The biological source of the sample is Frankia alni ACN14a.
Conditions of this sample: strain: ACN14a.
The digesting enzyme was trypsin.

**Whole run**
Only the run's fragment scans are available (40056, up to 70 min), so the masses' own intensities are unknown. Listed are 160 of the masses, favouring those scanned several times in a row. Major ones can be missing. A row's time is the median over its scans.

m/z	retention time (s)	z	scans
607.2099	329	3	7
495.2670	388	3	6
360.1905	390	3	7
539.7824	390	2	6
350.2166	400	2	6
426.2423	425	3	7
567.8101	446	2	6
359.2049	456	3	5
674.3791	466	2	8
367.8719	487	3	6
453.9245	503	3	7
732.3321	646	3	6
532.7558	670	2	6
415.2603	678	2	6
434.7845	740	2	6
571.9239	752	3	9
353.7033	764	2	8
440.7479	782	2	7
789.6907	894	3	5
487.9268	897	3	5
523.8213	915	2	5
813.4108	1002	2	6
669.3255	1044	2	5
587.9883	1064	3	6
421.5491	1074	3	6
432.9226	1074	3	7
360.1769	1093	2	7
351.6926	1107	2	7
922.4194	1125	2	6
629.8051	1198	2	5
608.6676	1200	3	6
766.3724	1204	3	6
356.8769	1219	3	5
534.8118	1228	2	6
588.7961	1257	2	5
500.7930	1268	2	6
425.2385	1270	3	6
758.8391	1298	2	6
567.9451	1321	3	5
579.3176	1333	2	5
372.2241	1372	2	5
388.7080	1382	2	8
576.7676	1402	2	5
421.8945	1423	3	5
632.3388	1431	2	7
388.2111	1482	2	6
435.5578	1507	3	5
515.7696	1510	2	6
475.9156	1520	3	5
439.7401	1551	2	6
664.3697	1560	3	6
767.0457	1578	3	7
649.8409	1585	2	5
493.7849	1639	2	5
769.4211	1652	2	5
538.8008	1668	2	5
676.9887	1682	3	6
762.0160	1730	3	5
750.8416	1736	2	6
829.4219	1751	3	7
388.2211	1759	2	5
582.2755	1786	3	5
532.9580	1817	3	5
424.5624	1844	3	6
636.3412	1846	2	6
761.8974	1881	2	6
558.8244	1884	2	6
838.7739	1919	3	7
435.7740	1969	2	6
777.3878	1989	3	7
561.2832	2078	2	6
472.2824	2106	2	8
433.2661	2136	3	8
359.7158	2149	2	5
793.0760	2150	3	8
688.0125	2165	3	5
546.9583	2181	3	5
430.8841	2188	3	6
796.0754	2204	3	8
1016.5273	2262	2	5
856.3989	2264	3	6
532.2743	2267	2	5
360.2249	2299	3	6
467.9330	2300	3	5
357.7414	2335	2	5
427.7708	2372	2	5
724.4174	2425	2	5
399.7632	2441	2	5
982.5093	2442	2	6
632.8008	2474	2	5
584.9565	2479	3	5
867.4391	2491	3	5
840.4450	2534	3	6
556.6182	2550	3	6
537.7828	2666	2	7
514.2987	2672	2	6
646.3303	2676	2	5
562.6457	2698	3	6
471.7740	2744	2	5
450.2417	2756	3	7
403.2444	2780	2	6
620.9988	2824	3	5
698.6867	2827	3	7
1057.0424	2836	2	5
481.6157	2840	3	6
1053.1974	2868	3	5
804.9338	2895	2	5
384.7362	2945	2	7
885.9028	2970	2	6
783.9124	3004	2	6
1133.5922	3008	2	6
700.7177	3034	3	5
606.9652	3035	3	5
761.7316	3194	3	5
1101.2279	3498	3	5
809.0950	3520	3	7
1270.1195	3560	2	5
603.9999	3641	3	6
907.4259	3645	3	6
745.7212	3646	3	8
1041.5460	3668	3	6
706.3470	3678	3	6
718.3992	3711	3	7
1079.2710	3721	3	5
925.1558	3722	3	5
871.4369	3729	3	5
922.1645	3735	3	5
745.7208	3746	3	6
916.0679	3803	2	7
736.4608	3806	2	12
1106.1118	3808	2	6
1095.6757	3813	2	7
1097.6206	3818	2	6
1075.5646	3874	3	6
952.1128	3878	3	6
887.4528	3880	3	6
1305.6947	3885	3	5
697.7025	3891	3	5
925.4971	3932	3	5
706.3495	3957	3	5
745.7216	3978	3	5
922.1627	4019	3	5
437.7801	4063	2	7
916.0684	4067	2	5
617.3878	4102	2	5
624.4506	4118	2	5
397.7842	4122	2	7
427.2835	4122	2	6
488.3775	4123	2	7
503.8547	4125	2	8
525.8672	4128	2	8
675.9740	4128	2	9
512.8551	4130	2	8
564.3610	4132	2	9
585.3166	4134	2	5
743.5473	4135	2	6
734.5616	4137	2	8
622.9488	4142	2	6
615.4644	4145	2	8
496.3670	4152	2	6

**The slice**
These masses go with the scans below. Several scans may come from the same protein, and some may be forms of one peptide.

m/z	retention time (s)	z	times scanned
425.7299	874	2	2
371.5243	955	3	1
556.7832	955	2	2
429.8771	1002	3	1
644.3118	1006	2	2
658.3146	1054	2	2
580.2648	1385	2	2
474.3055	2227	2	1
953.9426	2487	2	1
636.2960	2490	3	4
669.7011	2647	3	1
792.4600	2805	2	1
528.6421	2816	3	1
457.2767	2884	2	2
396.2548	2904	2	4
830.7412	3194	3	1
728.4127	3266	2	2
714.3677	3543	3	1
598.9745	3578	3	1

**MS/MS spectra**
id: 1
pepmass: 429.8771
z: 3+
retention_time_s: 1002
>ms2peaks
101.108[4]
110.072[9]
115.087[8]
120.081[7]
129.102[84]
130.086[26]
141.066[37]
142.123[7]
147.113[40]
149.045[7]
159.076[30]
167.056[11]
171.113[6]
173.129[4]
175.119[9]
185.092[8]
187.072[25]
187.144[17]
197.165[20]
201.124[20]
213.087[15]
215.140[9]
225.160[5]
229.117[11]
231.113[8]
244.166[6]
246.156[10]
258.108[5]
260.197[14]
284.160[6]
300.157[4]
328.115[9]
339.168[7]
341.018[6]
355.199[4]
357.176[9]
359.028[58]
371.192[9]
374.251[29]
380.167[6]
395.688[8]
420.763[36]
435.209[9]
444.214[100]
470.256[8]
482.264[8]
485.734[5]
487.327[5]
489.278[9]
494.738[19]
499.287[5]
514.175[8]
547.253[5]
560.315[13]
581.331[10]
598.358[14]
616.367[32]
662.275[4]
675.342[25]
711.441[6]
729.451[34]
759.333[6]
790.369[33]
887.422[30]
Shortlist:
#1 ADLTPDDADARK | 0.99
Source protein: 2,3,4,5-tetrahydropyridine-2-carboxylate N-succinyltransferase (dapD, Q0RCS7)
Fragment ions:
147.113	y1
374.251	y3
489.278	y4
560.315	y5
675.342	y6
790.369	y7
395.688	y7^2
887.422	y8
444.214	y8^2
494.738	y9^2
187.072	b2
300.157	b3
129.102	y1-H2O
130.086	y1-NH3
435.209	y8-H2O^2
485.734	y9-H2O^2
159.076	a2
258.108	int ADA
328.115	int PDD
514.175	int PDDAD
101.108	imm(K)
Probably mixed in: KIEQVLK, 2+, precursor 429.28. Ions: y2 260.197, y4 487.327, b4 499.287, b5 598.358, y5 616.367, b6 711.441, y6 729.451

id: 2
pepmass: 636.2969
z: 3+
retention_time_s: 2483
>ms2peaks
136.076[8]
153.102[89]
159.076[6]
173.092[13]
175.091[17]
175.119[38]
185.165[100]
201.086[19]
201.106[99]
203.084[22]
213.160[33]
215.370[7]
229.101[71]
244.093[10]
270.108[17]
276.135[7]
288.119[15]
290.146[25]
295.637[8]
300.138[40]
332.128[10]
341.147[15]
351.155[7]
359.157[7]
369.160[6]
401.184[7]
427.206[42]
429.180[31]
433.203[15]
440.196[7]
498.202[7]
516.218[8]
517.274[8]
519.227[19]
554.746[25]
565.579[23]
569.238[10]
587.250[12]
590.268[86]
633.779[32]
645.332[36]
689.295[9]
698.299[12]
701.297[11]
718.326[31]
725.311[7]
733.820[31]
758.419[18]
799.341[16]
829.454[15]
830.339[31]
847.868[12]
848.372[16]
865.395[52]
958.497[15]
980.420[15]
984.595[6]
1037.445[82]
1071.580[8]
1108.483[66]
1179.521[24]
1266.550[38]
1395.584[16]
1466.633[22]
Shortlist:
#1 VLPMAESAAGDFQYHDR | 0.99
Source protein: 2,3,4,5-tetrahydropyridine-2-carboxylate N-succinyltransferase (dapD, Q0RCS7)
Fragment ions:
175.119	y1
290.146	y2
427.206	y3
590.268	y4
295.637	y4^2
718.326	y5
865.395	y6
433.203	y6^2
980.420	y7
1037.445	y8
519.227	y8^2
1108.483	y9
554.746	y9^2
1179.521	y10
1266.550	y11
633.779	y11^2
1395.584	y12
698.299	y12^2
1466.633	y13
733.820	y13^2
799.341	y14^2
847.868	y15^2
565.579	y15^3
213.160	b2
701.297	y5-NH3
351.155	y5-NH3^2
848.372	y6-NH3
689.295	y12-H2O^2
725.311	y13-NH3^2
185.165	a2
159.076	int SA
173.092	int AE-CO
175.091	int MA-CO
201.086	int AE
201.106	int PM-CO
203.084	int MA
229.101	int PM
244.093	int AGD
270.108	int AES-H2O
276.135	int FQ
288.119	int AES
300.138	int PMA
332.128	int MAE
359.157	int AESA
429.180	int PMAE
587.250	int PMAESA
136.076	imm(Y)

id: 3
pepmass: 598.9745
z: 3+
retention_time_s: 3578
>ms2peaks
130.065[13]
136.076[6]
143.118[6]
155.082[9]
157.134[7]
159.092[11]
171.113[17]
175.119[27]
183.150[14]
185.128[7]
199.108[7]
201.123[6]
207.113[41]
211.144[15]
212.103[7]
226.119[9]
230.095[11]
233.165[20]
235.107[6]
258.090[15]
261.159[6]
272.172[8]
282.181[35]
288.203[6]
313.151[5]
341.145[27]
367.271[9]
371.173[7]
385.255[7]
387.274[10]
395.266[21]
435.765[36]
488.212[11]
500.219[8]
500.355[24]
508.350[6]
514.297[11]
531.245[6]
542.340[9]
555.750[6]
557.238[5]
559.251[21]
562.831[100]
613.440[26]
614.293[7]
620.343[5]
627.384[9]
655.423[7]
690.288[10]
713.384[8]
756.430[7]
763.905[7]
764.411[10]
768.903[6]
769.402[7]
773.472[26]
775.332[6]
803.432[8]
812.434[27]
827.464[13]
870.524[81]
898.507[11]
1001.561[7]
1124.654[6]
Shortlist:
#1 SFPGGEFAMPC[Carbamidomethyl]ILVLR via the M+1 peak | 0.99
Source protein: 2,3,4,5-tetrahydropyridine-2-carboxylate N-succinyltransferase (dapD, Q0RCS7)
Fragment ions:
175.119	y1
288.203	y2
387.274	y3
500.355	y4
613.440	y5
773.472	y6
870.524	y7
435.765	y7^2
1001.561	y8
235.107	b2
371.173	b4-H2O
557.238	b6-H2O
207.113	a2
212.103	int PGG
341.145	int PGGE
488.212	int PGGEF
559.251	int PGGEFA

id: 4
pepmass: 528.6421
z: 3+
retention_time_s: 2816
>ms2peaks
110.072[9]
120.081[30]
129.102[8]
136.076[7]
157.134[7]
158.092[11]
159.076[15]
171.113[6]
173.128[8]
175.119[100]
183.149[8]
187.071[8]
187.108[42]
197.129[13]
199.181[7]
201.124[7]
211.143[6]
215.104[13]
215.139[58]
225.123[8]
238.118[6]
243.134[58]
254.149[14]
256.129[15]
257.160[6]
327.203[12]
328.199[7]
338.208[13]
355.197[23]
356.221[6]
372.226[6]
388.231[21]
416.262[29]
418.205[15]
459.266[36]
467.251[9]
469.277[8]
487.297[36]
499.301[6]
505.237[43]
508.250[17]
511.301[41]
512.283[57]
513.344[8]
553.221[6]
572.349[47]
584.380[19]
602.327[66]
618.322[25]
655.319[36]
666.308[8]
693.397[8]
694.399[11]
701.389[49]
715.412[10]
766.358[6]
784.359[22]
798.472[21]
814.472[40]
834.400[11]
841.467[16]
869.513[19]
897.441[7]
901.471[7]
Shortlist:
#1 KTIVAAVDAIDAGIAR | 0.99
Source protein: 2,3,4,5-tetrahydropyridine-2-carboxylate N-succinyltransferase (dapD, Q0RCS7)
Fragment ions:
175.119	y1
416.262	y4
487.297	y5
602.327	y6
715.412	y7
901.471	y9
513.344	b5
584.380	b6
798.472	b8
869.513	b9
158.092	y1-NH3

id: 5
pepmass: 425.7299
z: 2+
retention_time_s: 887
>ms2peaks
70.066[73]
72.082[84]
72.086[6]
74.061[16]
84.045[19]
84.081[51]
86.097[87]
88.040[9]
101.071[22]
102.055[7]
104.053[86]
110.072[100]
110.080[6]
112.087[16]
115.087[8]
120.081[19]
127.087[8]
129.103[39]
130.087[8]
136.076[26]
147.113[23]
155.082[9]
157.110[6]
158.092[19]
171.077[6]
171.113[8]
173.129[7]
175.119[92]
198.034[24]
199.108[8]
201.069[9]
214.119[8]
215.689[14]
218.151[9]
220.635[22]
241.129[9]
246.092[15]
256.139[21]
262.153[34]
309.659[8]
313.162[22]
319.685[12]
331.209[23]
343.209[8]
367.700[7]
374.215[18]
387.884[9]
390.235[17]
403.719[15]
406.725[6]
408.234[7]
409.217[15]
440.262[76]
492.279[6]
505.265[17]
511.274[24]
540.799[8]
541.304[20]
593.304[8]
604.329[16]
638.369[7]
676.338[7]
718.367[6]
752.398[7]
Shortlist:
#1 TRFDGVR | 0.80
Source protein: 2,3,4,5-tetrahydropyridine-2-carboxylate N-succinyltransferase (dapD, Q0RCS7), if the peptide is right
Fragment ions:
175.119	y1
331.209	y3
593.304	y5
676.338	b6
157.110	y1-H2O
158.092	y1-NH3
241.129	b2-NH3
74.061	a1
72.082	imm(V)
88.040	imm(D)
112.087	imm(R-NH3)
120.081	imm(F)

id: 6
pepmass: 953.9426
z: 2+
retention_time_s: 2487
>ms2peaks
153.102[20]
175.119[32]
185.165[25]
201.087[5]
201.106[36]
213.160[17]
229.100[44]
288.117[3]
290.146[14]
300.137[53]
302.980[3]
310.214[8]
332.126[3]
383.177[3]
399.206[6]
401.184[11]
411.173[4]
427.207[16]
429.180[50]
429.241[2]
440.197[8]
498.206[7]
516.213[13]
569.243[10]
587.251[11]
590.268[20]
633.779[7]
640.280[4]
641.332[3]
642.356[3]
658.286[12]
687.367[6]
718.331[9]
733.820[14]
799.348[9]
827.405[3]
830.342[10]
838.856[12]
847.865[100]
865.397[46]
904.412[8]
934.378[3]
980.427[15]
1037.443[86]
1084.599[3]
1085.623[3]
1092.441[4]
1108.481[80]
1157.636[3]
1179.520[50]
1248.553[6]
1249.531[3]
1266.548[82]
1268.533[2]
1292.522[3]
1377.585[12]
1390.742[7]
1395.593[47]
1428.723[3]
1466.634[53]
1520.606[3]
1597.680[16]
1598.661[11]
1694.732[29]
The same neutral mass as scan 2, in a different charge state and at about the same time. Recurring here: scan 2's y10, y11, y11^2, y12, y13, y13^2, y14^2 and y15^2.
Shortlist:
#1 VLPMAESAAGDFQYHDR | 0.99
Source protein: 2,3,4,5-tetrahydropyridine-2-carboxylate N-succinyltransferase (dapD, Q0RCS7)
Fragment ions:
175.119	y1
290.146	y2
427.207	y3
590.268	y4
718.331	y5
865.397	y6
980.427	y7
1037.443	y8
1108.481	y9
1179.520	y10
1266.548	y11
633.779	y11^2
1395.593	y12
1466.634	y13
733.820	y13^2
1597.680	y14
799.348	y14^2
1694.732	y15
847.865	y15^2
904.412	y16^2
213.160	b2
310.214	b3
641.332	b6
1248.553	y11-H2O
1249.531	y11-NH3
1377.585	y12-H2O
838.856	y15-H2O^2
185.165	a2
201.087	int AE
201.106	int PM-CO
229.100	int PM
288.117	int AES
300.137	int PMA
332.126	int MAE
429.180	int PMAE
516.213	int PMAES
587.251	int PMAESA

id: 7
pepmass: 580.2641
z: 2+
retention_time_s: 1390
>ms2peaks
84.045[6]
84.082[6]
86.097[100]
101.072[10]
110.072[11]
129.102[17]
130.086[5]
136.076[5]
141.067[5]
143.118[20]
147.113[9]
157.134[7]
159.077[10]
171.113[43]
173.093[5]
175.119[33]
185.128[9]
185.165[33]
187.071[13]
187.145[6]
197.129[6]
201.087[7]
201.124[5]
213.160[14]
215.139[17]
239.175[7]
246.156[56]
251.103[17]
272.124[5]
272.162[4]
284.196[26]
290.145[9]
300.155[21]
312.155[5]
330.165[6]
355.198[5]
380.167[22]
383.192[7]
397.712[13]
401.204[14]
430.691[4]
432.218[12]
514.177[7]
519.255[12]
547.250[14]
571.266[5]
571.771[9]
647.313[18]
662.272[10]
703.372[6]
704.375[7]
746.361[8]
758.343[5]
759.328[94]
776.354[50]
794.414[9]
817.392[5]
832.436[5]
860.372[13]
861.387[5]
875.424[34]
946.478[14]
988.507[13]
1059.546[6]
Against scan 1, this peptide measures about 128.10 Da lighter. Recurring here: that scan's b2 and b3. Shifted by that mass: scan 1's y3 to 246.156 (y2 here), y5 to 432.218 (y4 here), y6 to 547.250 (y5 here), y7 to 662.272 (y6 here), y8 to 759.328 (y7 here).
Shortlist:
#1 ADLTPDDADAR | 0.99
Source protein: 2,3,4,5-tetrahydropyridine-2-carboxylate N-succinyltransferase (dapD, Q0RCS7)
Fragment ions:
175.119	y1
246.156	y2
432.218	y4
547.250	y5
662.272	y6
759.328	y7
380.167	y7^2
860.372	y8
430.691	y8^2
187.071	b2
300.155	b3
401.204	b4
383.192	b4-H2O
159.077	a2
272.162	a3
187.145	int LT-CO
197.129	int LT-H2O
215.139	int LT
312.155	int DLT-H2O
330.165	int DLT
514.177	int PDDAD
86.097	imm(L/I)

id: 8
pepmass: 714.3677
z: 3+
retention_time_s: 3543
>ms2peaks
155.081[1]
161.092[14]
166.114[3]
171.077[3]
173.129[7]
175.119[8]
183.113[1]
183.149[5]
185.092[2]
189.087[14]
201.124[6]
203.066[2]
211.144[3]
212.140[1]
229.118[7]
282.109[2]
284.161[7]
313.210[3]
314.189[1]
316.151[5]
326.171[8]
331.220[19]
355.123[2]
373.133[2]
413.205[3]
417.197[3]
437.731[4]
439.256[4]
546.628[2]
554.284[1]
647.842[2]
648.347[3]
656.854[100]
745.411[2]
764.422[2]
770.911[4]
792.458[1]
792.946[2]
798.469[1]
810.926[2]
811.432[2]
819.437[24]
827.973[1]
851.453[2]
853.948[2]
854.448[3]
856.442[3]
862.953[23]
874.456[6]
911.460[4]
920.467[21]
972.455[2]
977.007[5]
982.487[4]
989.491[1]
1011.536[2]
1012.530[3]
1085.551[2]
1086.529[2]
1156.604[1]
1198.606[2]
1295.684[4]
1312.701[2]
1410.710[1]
Shortlist:
#1 TSIDSPIDPIIDELWDRR | 0.99
Source protein: 2,3,4,5-tetrahydropyridine-2-carboxylate N-succinyltransferase (dapD, Q0RCS7)
Fragment ions:
175.119	y1
331.220	y2
166.114	y2^2
745.411	y5
874.456	y6
437.731	y6^2
1312.701	y10
656.854	y10^2
770.911	y12^2
819.437	y13^2
862.953	y14^2
920.467	y15^2
977.007	y16^2
189.087	b2
417.197	b4
313.210	y2-H2O
856.442	y6-H2O
972.455	y7-NH3
1295.684	y10-NH3
648.347	y10-NH3^2
1410.710	y11-NH3
810.926	y13-NH3^2
853.948	y14-H2O^2
854.448	y14-NH3^2
911.460	y15-H2O^2
171.077	b2-H2O
284.161	b3-H2O
161.092	a2
173.129	int SI-CO
183.113	int SI-H2O
183.149	int PI-CO
185.092	int SP
201.124	int SI
203.066	int DS
211.144	int PI
229.118	int ID
316.151	int SID
326.171	int PID
413.205	int IDSP
439.256	int IDPI
811.432	y13-NH3^2 iso1

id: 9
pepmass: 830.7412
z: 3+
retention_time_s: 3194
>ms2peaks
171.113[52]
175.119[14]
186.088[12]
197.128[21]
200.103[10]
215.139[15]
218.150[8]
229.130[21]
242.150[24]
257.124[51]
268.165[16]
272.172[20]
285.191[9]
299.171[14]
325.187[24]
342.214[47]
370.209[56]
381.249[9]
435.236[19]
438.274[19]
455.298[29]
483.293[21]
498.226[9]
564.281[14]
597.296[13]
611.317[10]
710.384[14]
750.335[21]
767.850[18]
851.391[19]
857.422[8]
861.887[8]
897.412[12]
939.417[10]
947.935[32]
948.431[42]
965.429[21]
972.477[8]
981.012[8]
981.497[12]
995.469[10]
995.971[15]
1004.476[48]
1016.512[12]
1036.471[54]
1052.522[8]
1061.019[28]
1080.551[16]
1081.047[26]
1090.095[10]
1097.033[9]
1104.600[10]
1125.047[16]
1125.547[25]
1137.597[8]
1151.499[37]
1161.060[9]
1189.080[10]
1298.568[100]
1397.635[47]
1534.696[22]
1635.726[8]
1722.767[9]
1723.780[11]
Shortlist:
#1 LGAGAILTASTHVFDANTGEEYPR | 0.90
Source protein: 2,3,4,5-tetrahydropyridine-2-carboxylate N-succinyltransferase (dapD, Q0RCS7)
Fragment ions:
175.119	y1
272.172	y2
435.236	y3
564.281	y4
750.335	y6
851.391	y7
965.429	y8
1036.471	y9
1151.499	y10
1298.568	y11
1397.635	y12
1534.696	y13
767.850	y13^2
1722.767	y15
861.887	y15^2
897.412	y16^2
947.935	y17^2
1004.476	y18^2
1061.019	y19^2
1125.047	y21^2
1189.080	y23^2
171.113	b2
242.150	b3
299.171	b4
370.209	b5
483.293	b6
939.417	y17-NH3^2
995.469	y18-H2O^2
995.971	y18-NH3^2
342.214	a5
455.298	a6
186.088	int AN
197.128	int LT-H2O
200.103	int AGA
215.139	int LT
257.124	int GAGA
948.431	y17^2 iso1
1125.547	y21^2 iso1
1723.780	y15 iso1

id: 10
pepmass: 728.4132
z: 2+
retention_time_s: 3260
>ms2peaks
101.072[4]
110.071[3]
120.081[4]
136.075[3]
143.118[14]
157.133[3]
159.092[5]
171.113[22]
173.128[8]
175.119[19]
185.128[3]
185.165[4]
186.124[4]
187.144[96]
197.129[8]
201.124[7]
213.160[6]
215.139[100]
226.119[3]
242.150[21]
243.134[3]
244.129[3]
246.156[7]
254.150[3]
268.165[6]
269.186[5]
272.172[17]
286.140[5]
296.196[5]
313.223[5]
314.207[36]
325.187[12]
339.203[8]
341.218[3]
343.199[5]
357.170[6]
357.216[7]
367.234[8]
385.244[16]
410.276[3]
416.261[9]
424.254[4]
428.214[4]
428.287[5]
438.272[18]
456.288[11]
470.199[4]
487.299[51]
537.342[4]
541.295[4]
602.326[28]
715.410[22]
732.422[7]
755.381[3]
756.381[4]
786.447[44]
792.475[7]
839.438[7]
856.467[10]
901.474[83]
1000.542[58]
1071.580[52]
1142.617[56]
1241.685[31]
Compared with scan 4, the neutral mass is about 128.09 Da lighter. The peaks in common include that scan's y1, y4, y5, y6, y7 and y9. Shifted by that mass: scan 4's b5 to 385.244 (b4 here).
Shortlist:
#1 TIVAAVDAIDAGIAR | 0.99
Source protein: 2,3,4,5-tetrahydropyridine-2-carboxylate N-succinyltransferase (dapD, Q0RCS7)
Fragment ions:
175.119	y1
246.156	y2
416.261	y4
487.299	y5
602.326	y6
715.410	y7
786.447	y8
901.474	y9
1000.542	y10
1071.580	y11
1142.617	y12
1241.685	y13
215.139	b2
314.207	b3
385.244	b4
197.129	b2-H2O
296.196	b3-H2O
367.234	b4-H2O
438.272	b5-H2O
537.342	b6-H2O
187.144	a2
143.118	int VA-CO
157.133	int AI-CO
171.113	int VA
185.128	int AI
185.165	int IV-CO
213.160	int IV
242.150	int VAA
286.140	int AVD
341.218	int VAAV

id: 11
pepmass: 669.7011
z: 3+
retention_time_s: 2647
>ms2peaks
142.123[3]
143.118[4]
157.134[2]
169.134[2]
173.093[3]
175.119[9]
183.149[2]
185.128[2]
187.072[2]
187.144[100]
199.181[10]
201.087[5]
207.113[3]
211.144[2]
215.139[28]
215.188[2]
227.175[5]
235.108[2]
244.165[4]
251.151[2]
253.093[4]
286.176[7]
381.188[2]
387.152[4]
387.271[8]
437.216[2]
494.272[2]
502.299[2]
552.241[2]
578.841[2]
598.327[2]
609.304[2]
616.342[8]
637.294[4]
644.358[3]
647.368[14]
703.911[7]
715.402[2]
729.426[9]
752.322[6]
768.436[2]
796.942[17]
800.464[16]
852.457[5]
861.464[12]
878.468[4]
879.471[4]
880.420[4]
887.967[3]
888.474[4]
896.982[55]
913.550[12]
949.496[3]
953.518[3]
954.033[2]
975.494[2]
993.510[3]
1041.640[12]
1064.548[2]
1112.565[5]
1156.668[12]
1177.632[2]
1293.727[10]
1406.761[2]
Shortlist:
#1 TLAEGEIHDKLALNDVLR | 0.99
Source protein: 2,3,4,5-tetrahydropyridine-2-carboxylate N-succinyltransferase (dapD, Q0RCS7)
Fragment ions:
175.119	y1
387.271	y3
502.299	y4
616.342	y5
729.426	y6
800.464	y7
913.550	y8
1041.640	y9
1156.668	y10
578.841	y10^2
1293.727	y11
647.368	y11^2
703.911	y12^2
768.436	y13^2
796.942	y14^2
861.464	y15^2
896.982	y16^2
953.518	y17^2
215.139	b2
286.176	b3
598.327	y5-H2O
852.457	y15-H2O^2
888.474	y16-NH3^2
187.144	a2
157.134	int LA-CO
173.093	int AE-CO
185.128	int LA
187.072	int EG
201.087	int AE
251.151	int IH
253.093	int HD
381.188	int HDK
387.152	int AEGE
437.216	int GEIH
494.272	int IHDK
Probably mixed in: LIYAYAEATVPK, 2+, precursor 669.87. Ions: b2 227.175, y2 244.165, y6 644.358, y7 715.402, y8 878.468, y9 949.496, y10 1112.565

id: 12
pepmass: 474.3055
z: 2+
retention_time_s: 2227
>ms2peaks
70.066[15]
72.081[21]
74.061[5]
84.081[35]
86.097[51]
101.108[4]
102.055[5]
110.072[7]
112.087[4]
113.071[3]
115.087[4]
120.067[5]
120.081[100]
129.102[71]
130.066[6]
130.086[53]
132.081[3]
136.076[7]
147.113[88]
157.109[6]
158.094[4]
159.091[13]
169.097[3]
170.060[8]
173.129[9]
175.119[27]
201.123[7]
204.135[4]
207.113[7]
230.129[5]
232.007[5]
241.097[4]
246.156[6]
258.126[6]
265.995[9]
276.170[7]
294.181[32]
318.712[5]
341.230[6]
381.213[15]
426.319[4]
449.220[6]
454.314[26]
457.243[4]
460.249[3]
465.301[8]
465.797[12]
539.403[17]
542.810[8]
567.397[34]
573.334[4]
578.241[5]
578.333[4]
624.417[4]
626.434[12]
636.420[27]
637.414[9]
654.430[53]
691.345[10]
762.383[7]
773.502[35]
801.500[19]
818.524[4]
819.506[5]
Shortlist:
#1 RAILLSFK | 0.99
Source protein: 2,3,4,5-tetrahydropyridine-2-carboxylate N-succinyltransferase (dapD, Q0RCS7)
Fragment ions:
147.113	y1
294.181	y2
381.213	y3
341.230	b3
454.314	b4
567.397	b5
654.430	b6
801.500	b7
129.102	y1-H2O
130.086	y1-NH3
276.170	y2-H2O
636.420	b6-H2O
318.712	b6-H2O^2
426.319	a4
539.403	a5
626.434	a6
773.502	a7
465.301	precursor-H2O^2
465.797	precursor-NH3^2
173.129	int LS-CO
201.123	int LS
84.081	imm(K-NH3)
86.097	imm(L/I)
101.108	imm(K)
112.087	imm(R-NH3)
120.081	imm(F)

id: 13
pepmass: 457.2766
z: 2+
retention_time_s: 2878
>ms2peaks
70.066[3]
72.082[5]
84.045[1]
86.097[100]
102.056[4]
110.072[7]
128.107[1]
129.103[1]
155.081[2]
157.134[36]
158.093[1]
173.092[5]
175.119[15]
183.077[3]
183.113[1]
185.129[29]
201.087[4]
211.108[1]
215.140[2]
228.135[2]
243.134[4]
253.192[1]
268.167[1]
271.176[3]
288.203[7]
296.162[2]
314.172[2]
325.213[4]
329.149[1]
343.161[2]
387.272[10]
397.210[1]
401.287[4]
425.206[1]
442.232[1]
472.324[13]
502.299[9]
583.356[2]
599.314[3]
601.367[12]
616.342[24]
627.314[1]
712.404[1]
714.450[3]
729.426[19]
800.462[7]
Compared with scan 11, the neutral mass is about 1093.54 Da lighter. Shared peaks include scan 11's y1, y3, y4, y5, y6 and y7.
Shortlist:
#1 LALNDVLR | 0.99
Source protein: 2,3,4,5-tetrahydropyridine-2-carboxylate N-succinyltransferase (dapD, Q0RCS7)
Fragment ions:
175.119	y1
288.203	y2
387.272	y3
502.299	y4
616.342	y5
729.426	y6
800.462	y7
185.129	b2
158.093	y1-NH3
271.176	y2-NH3
599.314	y5-NH3
712.404	y6-NH3
157.134	a2
228.135	int LN
329.149	int NDV
343.161	int LND
442.232	int LNDV
72.082	imm(V)
86.097	imm(L/I)

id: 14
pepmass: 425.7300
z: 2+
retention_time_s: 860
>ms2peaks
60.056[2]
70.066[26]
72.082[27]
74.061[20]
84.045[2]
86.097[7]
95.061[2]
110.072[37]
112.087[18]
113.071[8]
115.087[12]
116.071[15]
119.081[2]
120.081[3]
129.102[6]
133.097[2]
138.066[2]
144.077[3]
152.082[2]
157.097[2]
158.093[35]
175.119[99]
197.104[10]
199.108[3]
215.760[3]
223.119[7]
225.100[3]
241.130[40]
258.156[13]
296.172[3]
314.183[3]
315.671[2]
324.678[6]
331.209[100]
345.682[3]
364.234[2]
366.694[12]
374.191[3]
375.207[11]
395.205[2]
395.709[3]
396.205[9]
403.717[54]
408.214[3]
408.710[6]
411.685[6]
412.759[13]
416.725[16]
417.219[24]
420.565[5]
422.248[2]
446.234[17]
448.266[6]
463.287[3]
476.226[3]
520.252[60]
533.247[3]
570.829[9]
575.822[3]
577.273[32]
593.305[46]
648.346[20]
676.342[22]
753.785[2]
Shortlist:
#1 TRFDGVR | 0.99
Source protein: 2,3,4,5-tetrahydropyridine-2-carboxylate N-succinyltransferase (dapD, Q0RCS7)
Fragment ions:
175.119	y1
331.209	y3
446.234	y4
593.305	y5
375.207	y6^2
258.156	b2
520.252	b4
577.273	b5
676.342	b6
158.093	y1-NH3
314.183	y3-NH3
366.694	y6-NH3^2
241.130	b2-NH3
74.061	a1
648.346	a6
416.725	precursor-H2O^2
417.219	precursor-NH3^2
129.102	int GV-CO
157.097	int GV
476.226	int RFDG
72.082	imm(V)
112.087	imm(R-NH3)
120.081	imm(F)

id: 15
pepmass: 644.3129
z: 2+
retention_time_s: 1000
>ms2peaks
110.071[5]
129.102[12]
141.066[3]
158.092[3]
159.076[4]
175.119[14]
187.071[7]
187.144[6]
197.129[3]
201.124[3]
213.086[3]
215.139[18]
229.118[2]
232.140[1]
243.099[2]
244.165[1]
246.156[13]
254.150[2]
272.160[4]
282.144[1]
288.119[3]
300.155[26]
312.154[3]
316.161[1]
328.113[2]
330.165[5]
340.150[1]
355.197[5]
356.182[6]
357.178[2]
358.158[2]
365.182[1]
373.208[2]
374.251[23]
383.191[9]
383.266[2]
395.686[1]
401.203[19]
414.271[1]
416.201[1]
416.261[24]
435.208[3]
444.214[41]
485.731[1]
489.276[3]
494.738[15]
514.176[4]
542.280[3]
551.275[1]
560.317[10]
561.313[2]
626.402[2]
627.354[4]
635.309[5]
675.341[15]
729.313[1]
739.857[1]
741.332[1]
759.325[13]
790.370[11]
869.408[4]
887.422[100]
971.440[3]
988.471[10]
Same neutral mass as scan 1, in a different charge state and at about the same time. The peaks in common include that scan's y4, y5, y6, y7, y7^2, y8, y8^2 and y9^2.
Shortlist:
#1 ADLTPDDADARK | 0.99
Source protein: 2,3,4,5-tetrahydropyridine-2-carboxylate N-succinyltransferase (dapD, Q0RCS7)
Fragment ions:
374.251	y3
489.276	y4
560.317	y5
675.341	y6
790.370	y7
395.686	y7^2
887.422	y8
444.214	y8^2
988.471	y9
494.738	y9^2
551.275	y10^2
187.071	b2
300.155	b3
401.203	b4
129.102	y1-H2O
869.408	y8-H2O
435.208	y8-H2O^2
971.440	y9-NH3
485.731	y9-H2O^2
542.280	y10-H2O^2
282.144	b3-H2O
383.191	b4-H2O
159.076	a2
272.160	a3
373.208	a4
635.309	precursor-H2O^2
187.144	int LT-CO
197.129	int LT-H2O
201.124	int DL-CO
213.086	int PD
215.139	int LT
229.118	int DL
312.154	int DLT-H2O
328.113	int PDD
330.165	int DLT
514.176	int PDDAD

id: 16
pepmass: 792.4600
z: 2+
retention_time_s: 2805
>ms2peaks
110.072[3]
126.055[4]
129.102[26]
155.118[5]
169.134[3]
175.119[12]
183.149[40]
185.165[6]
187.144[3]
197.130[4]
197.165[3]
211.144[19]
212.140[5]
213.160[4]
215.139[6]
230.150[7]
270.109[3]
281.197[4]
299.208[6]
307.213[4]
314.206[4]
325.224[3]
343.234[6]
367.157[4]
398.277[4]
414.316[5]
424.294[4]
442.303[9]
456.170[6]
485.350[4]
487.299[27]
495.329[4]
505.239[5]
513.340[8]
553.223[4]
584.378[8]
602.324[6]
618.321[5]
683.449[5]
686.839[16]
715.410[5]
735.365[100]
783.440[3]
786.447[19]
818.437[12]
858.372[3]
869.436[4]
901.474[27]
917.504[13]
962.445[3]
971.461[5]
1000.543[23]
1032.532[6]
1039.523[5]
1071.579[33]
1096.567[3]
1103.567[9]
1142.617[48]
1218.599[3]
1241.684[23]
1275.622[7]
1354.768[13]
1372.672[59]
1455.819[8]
Same neutral mass as scan 4, in a different charge state and at about the same time. Shared peaks include that scan's b5, b6, y1, y5, y6, y7 and y9.
Shortlist:
#1 KTIVAAVDAIDAGIAR | 0.99
Source protein: 2,3,4,5-tetrahydropyridine-2-carboxylate N-succinyltransferase (dapD, Q0RCS7)
Fragment ions:
175.119	y1
487.299	y5
602.324	y6
715.410	y7
786.447	y8
901.474	y9
1000.543	y10
1071.579	y11
1142.617	y12
1241.684	y13
1354.768	y14
1455.819	y15
230.150	b2
343.234	b3
442.303	b4
513.340	b5
584.378	b6
683.449	b7
212.140	b2-H2O
325.224	b3-H2O
424.294	b4-H2O
495.329	b5-H2O
185.165	int IV-CO
187.144	int TI-CO
197.130	int TI-H2O
213.160	int IV
215.139	int TI
314.206	int TIV
Probably mixed in: LPPGDADVSLLSGGER, 2+, precursor 791.91. Ions: b2 211.144, y5 505.239, y6 618.321, y8 818.437, y9 917.504, y10 1032.532, y11 1103.567, y12 1218.599, y13 1275.622, y14 1372.672

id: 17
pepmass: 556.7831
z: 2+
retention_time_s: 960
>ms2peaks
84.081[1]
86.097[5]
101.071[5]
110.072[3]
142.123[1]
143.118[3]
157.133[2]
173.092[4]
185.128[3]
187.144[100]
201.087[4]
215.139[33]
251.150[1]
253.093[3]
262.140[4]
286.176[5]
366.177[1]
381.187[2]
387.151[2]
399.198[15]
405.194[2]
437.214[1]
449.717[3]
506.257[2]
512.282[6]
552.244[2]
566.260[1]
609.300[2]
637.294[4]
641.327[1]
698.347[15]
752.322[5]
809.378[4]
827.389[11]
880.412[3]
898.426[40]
Compared with scan 11, the neutral mass is about 894.53 Da lighter. Recurring here: scan 11's b2 and b3. Moved by the same mass, divided by the ion's charge: that scan's y10 to 262.140 (y2 here), y11 to 399.198 (y3 here), y16^2 to 449.717 (y8^2 here), y17^2 to 506.257 (y9^2 here).
Shortlist:
#1 TLAEGEIHDK | 0.99
Source protein: 2,3,4,5-tetrahydropyridine-2-carboxylate N-succinyltransferase (dapD, Q0RCS7)
Fragment ions:
262.140	y2
399.198	y3
512.282	y4
641.327	y5
698.347	y6
827.389	y7
898.426	y8
449.717	y8^2
506.257	y9^2
215.139	b2
286.176	b3
381.187	y3-H2O
809.378	y7-H2O
405.194	y7-H2O^2
880.412	y8-H2O
187.144	a2
157.133	int LA-CO
173.092	int AE-CO
185.128	int LA
201.087	int AE
251.150	int IH
253.093	int HD
366.177	int IHD
387.151	int AEGE
437.214	int GEIH
84.081	imm(K-NH3)
86.097	imm(L/I)
110.072	imm(H)

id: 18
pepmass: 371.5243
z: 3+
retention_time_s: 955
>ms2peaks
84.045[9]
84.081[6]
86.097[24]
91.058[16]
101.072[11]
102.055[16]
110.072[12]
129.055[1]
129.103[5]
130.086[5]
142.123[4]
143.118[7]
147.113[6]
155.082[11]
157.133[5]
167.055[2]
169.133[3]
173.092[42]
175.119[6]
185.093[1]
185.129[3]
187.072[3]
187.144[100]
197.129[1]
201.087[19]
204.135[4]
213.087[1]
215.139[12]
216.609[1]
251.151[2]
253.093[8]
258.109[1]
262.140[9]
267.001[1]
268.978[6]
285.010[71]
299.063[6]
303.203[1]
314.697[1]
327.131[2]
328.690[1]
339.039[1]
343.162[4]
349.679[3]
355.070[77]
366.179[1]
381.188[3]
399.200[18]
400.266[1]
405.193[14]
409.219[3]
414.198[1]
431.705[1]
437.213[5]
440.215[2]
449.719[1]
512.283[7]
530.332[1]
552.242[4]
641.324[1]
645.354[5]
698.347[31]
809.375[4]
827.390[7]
The same neutral mass as scan 17, in a different charge state and at about the same time. The peaks in common include scan 17's b2, y2, y3, y4, y5, y6, y7 and y8^2.
Shortlist:
#1 TLAEGEIHDK | 0.99
Source protein: 2,3,4,5-tetrahydropyridine-2-carboxylate N-succinyltransferase (dapD, Q0RCS7)
Fragment ions:
147.113	y1
262.140	y2
399.200	y3
512.283	y4
641.324	y5
698.347	y6
349.679	y6^2
827.390	y7
414.198	y7^2
449.719	y8^2
215.139	b2
129.103	y1-H2O
130.086	y1-NH3
381.188	y3-H2O
809.375	y7-H2O
405.193	y7-H2O^2
197.129	b2-H2O
187.144	a2
157.133	int LA-CO
173.092	int AE-CO
185.129	int LA
187.072	int EG
201.087	int AE
251.151	int IH
253.093	int HD
258.109	int AEG
366.179	int IHD
437.213	int GEIH
84.045	imm(E-H2O)
84.081	imm(K-NH3)
86.097	imm(L/I)
102.055	imm(E)
110.072	imm(H)
Probably mixed in: PDNLVGK, 2+, precursor 371.71. Ions: y2 204.135, b2 213.087, y3 303.203, b3 327.131, b4 440.215, y5 530.332, y6 645.354

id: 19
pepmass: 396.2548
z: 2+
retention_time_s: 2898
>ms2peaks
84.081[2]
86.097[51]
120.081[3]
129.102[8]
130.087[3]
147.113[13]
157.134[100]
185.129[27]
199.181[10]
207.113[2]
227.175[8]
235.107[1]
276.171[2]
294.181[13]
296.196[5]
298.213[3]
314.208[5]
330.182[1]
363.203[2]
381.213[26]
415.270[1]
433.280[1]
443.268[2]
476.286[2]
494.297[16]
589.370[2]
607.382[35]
Compared with scan 12, the neutral mass is about 156.10 Da lighter. Recurring here: that scan's y1, y2 and y3. Moved by the same mass: that scan's b3 to 185.129 (b2 here), b4 to 298.213 (b3 here).
Shortlist:
#1 AILLSFK | 0.99
Source protein: 2,3,4,5-tetrahydropyridine-2-carboxylate N-succinyltransferase (dapD, Q0RCS7)
Fragment ions:
147.113	y1
294.181	y2
381.213	y3
494.297	y4
607.382	y5
185.129	b2
298.213	b3
129.102	y1-H2O
130.087	y1-NH3
276.171	y2-H2O
363.203	y3-H2O
476.286	y4-H2O
589.370	y5-H2O
157.134	a2
199.181	int IL-CO
207.113	int SF-CO
227.175	int IL
235.107	int SF
296.196	int LLS-H2O
314.208	int LLS
84.081	imm(K-NH3)
86.097	imm(L/I)
120.081	imm(F)

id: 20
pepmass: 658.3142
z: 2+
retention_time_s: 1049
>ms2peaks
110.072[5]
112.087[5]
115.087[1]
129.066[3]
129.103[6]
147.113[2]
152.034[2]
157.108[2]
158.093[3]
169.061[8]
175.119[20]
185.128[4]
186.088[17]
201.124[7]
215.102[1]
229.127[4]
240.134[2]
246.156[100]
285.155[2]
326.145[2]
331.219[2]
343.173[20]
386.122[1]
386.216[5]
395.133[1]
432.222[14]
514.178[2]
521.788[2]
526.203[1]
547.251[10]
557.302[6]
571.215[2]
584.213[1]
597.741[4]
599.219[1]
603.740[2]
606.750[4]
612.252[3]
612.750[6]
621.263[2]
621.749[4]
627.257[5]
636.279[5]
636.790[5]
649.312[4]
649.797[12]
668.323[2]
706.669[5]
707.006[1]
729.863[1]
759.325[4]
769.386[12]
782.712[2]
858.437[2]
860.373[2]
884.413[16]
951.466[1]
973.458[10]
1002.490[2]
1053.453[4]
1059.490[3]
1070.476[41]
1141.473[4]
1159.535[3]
Compared with scan 7, this peptide measures about 156.10 Da heavier. The peaks in common include scan 7's y1, y2, y4, y5, y7 and y8. Shifted by that mass: scan 7's b2 to 343.173 (b3 here), b4 to 557.302 (b5 here).
Shortlist:
#1 RADLTPDDADAR | 0.99
Source protein: 2,3,4,5-tetrahydropyridine-2-carboxylate N-succinyltransferase (dapD, Q0RCS7)
Fragment ions:
175.119	y1
246.156	y2
432.222	y4
547.251	y5
759.325	y7
860.373	y8
973.458	y9
1159.535	y11
343.173	b3
557.302	b5
769.386	b7
884.413	b8
1070.476	b10
157.108	y1-H2O
158.093	y1-NH3
229.127	y2-NH3
326.145	b3-NH3
1053.453	b10-NH3
649.312	precursor-H2O^2
649.797	precursor-NH3^2
514.178	int PDDAD
112.087	imm(R-NH3)

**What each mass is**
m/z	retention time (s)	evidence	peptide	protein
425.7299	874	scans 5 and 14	TRFDGVR	dapD
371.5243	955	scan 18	TLAEGEIHDK	dapD
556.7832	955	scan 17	TLAEGEIHDK	dapD
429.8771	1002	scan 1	ADLTPDDADARK	dapD
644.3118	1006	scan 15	ADLTPDDADARK	dapD
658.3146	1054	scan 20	RADLTPDDADAR	dapD
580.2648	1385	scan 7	ADLTPDDADAR	dapD
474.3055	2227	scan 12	RAILLSFK	dapD
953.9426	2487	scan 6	VLPMAESAAGDFQYHDR	dapD
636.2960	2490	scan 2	VLPMAESAAGDFQYHDR	dapD
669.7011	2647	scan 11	TLAEGEIHDKLALNDVLR	dapD
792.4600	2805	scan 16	KTIVAAVDAIDAGIAR	dapD
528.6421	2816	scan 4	KTIVAAVDAIDAGIAR	dapD
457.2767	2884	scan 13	LALNDVLR	dapD
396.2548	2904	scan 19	AILLSFK	dapD
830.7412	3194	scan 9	LGAGAILTASTHVFDANTGEEYPR	dapD
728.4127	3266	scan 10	TIVAAVDAIDAGIAR	dapD
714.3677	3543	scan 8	TSIDSPIDPIIDELWDRR	dapD
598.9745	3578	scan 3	SFPGGEFAMPC[Carbamidomethyl]ILVLR via the M+1 peak	dapD

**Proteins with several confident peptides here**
- Scans 1, 2, 3, 4, 6, 7, 8, 9, 10, 11, 12, 13, 14, 15, 16, 17, 18, 19 and 20: 15 peptides of 2,3,4,5-tetrahydropyridine-2-carboxylate N-succinyltransferase (dapD, Q0RCS7). These scans cover residues 6-50, 68-92, 97-103, 201-224 and 241-274 of its 280 residues. Scan 5 may belong here too.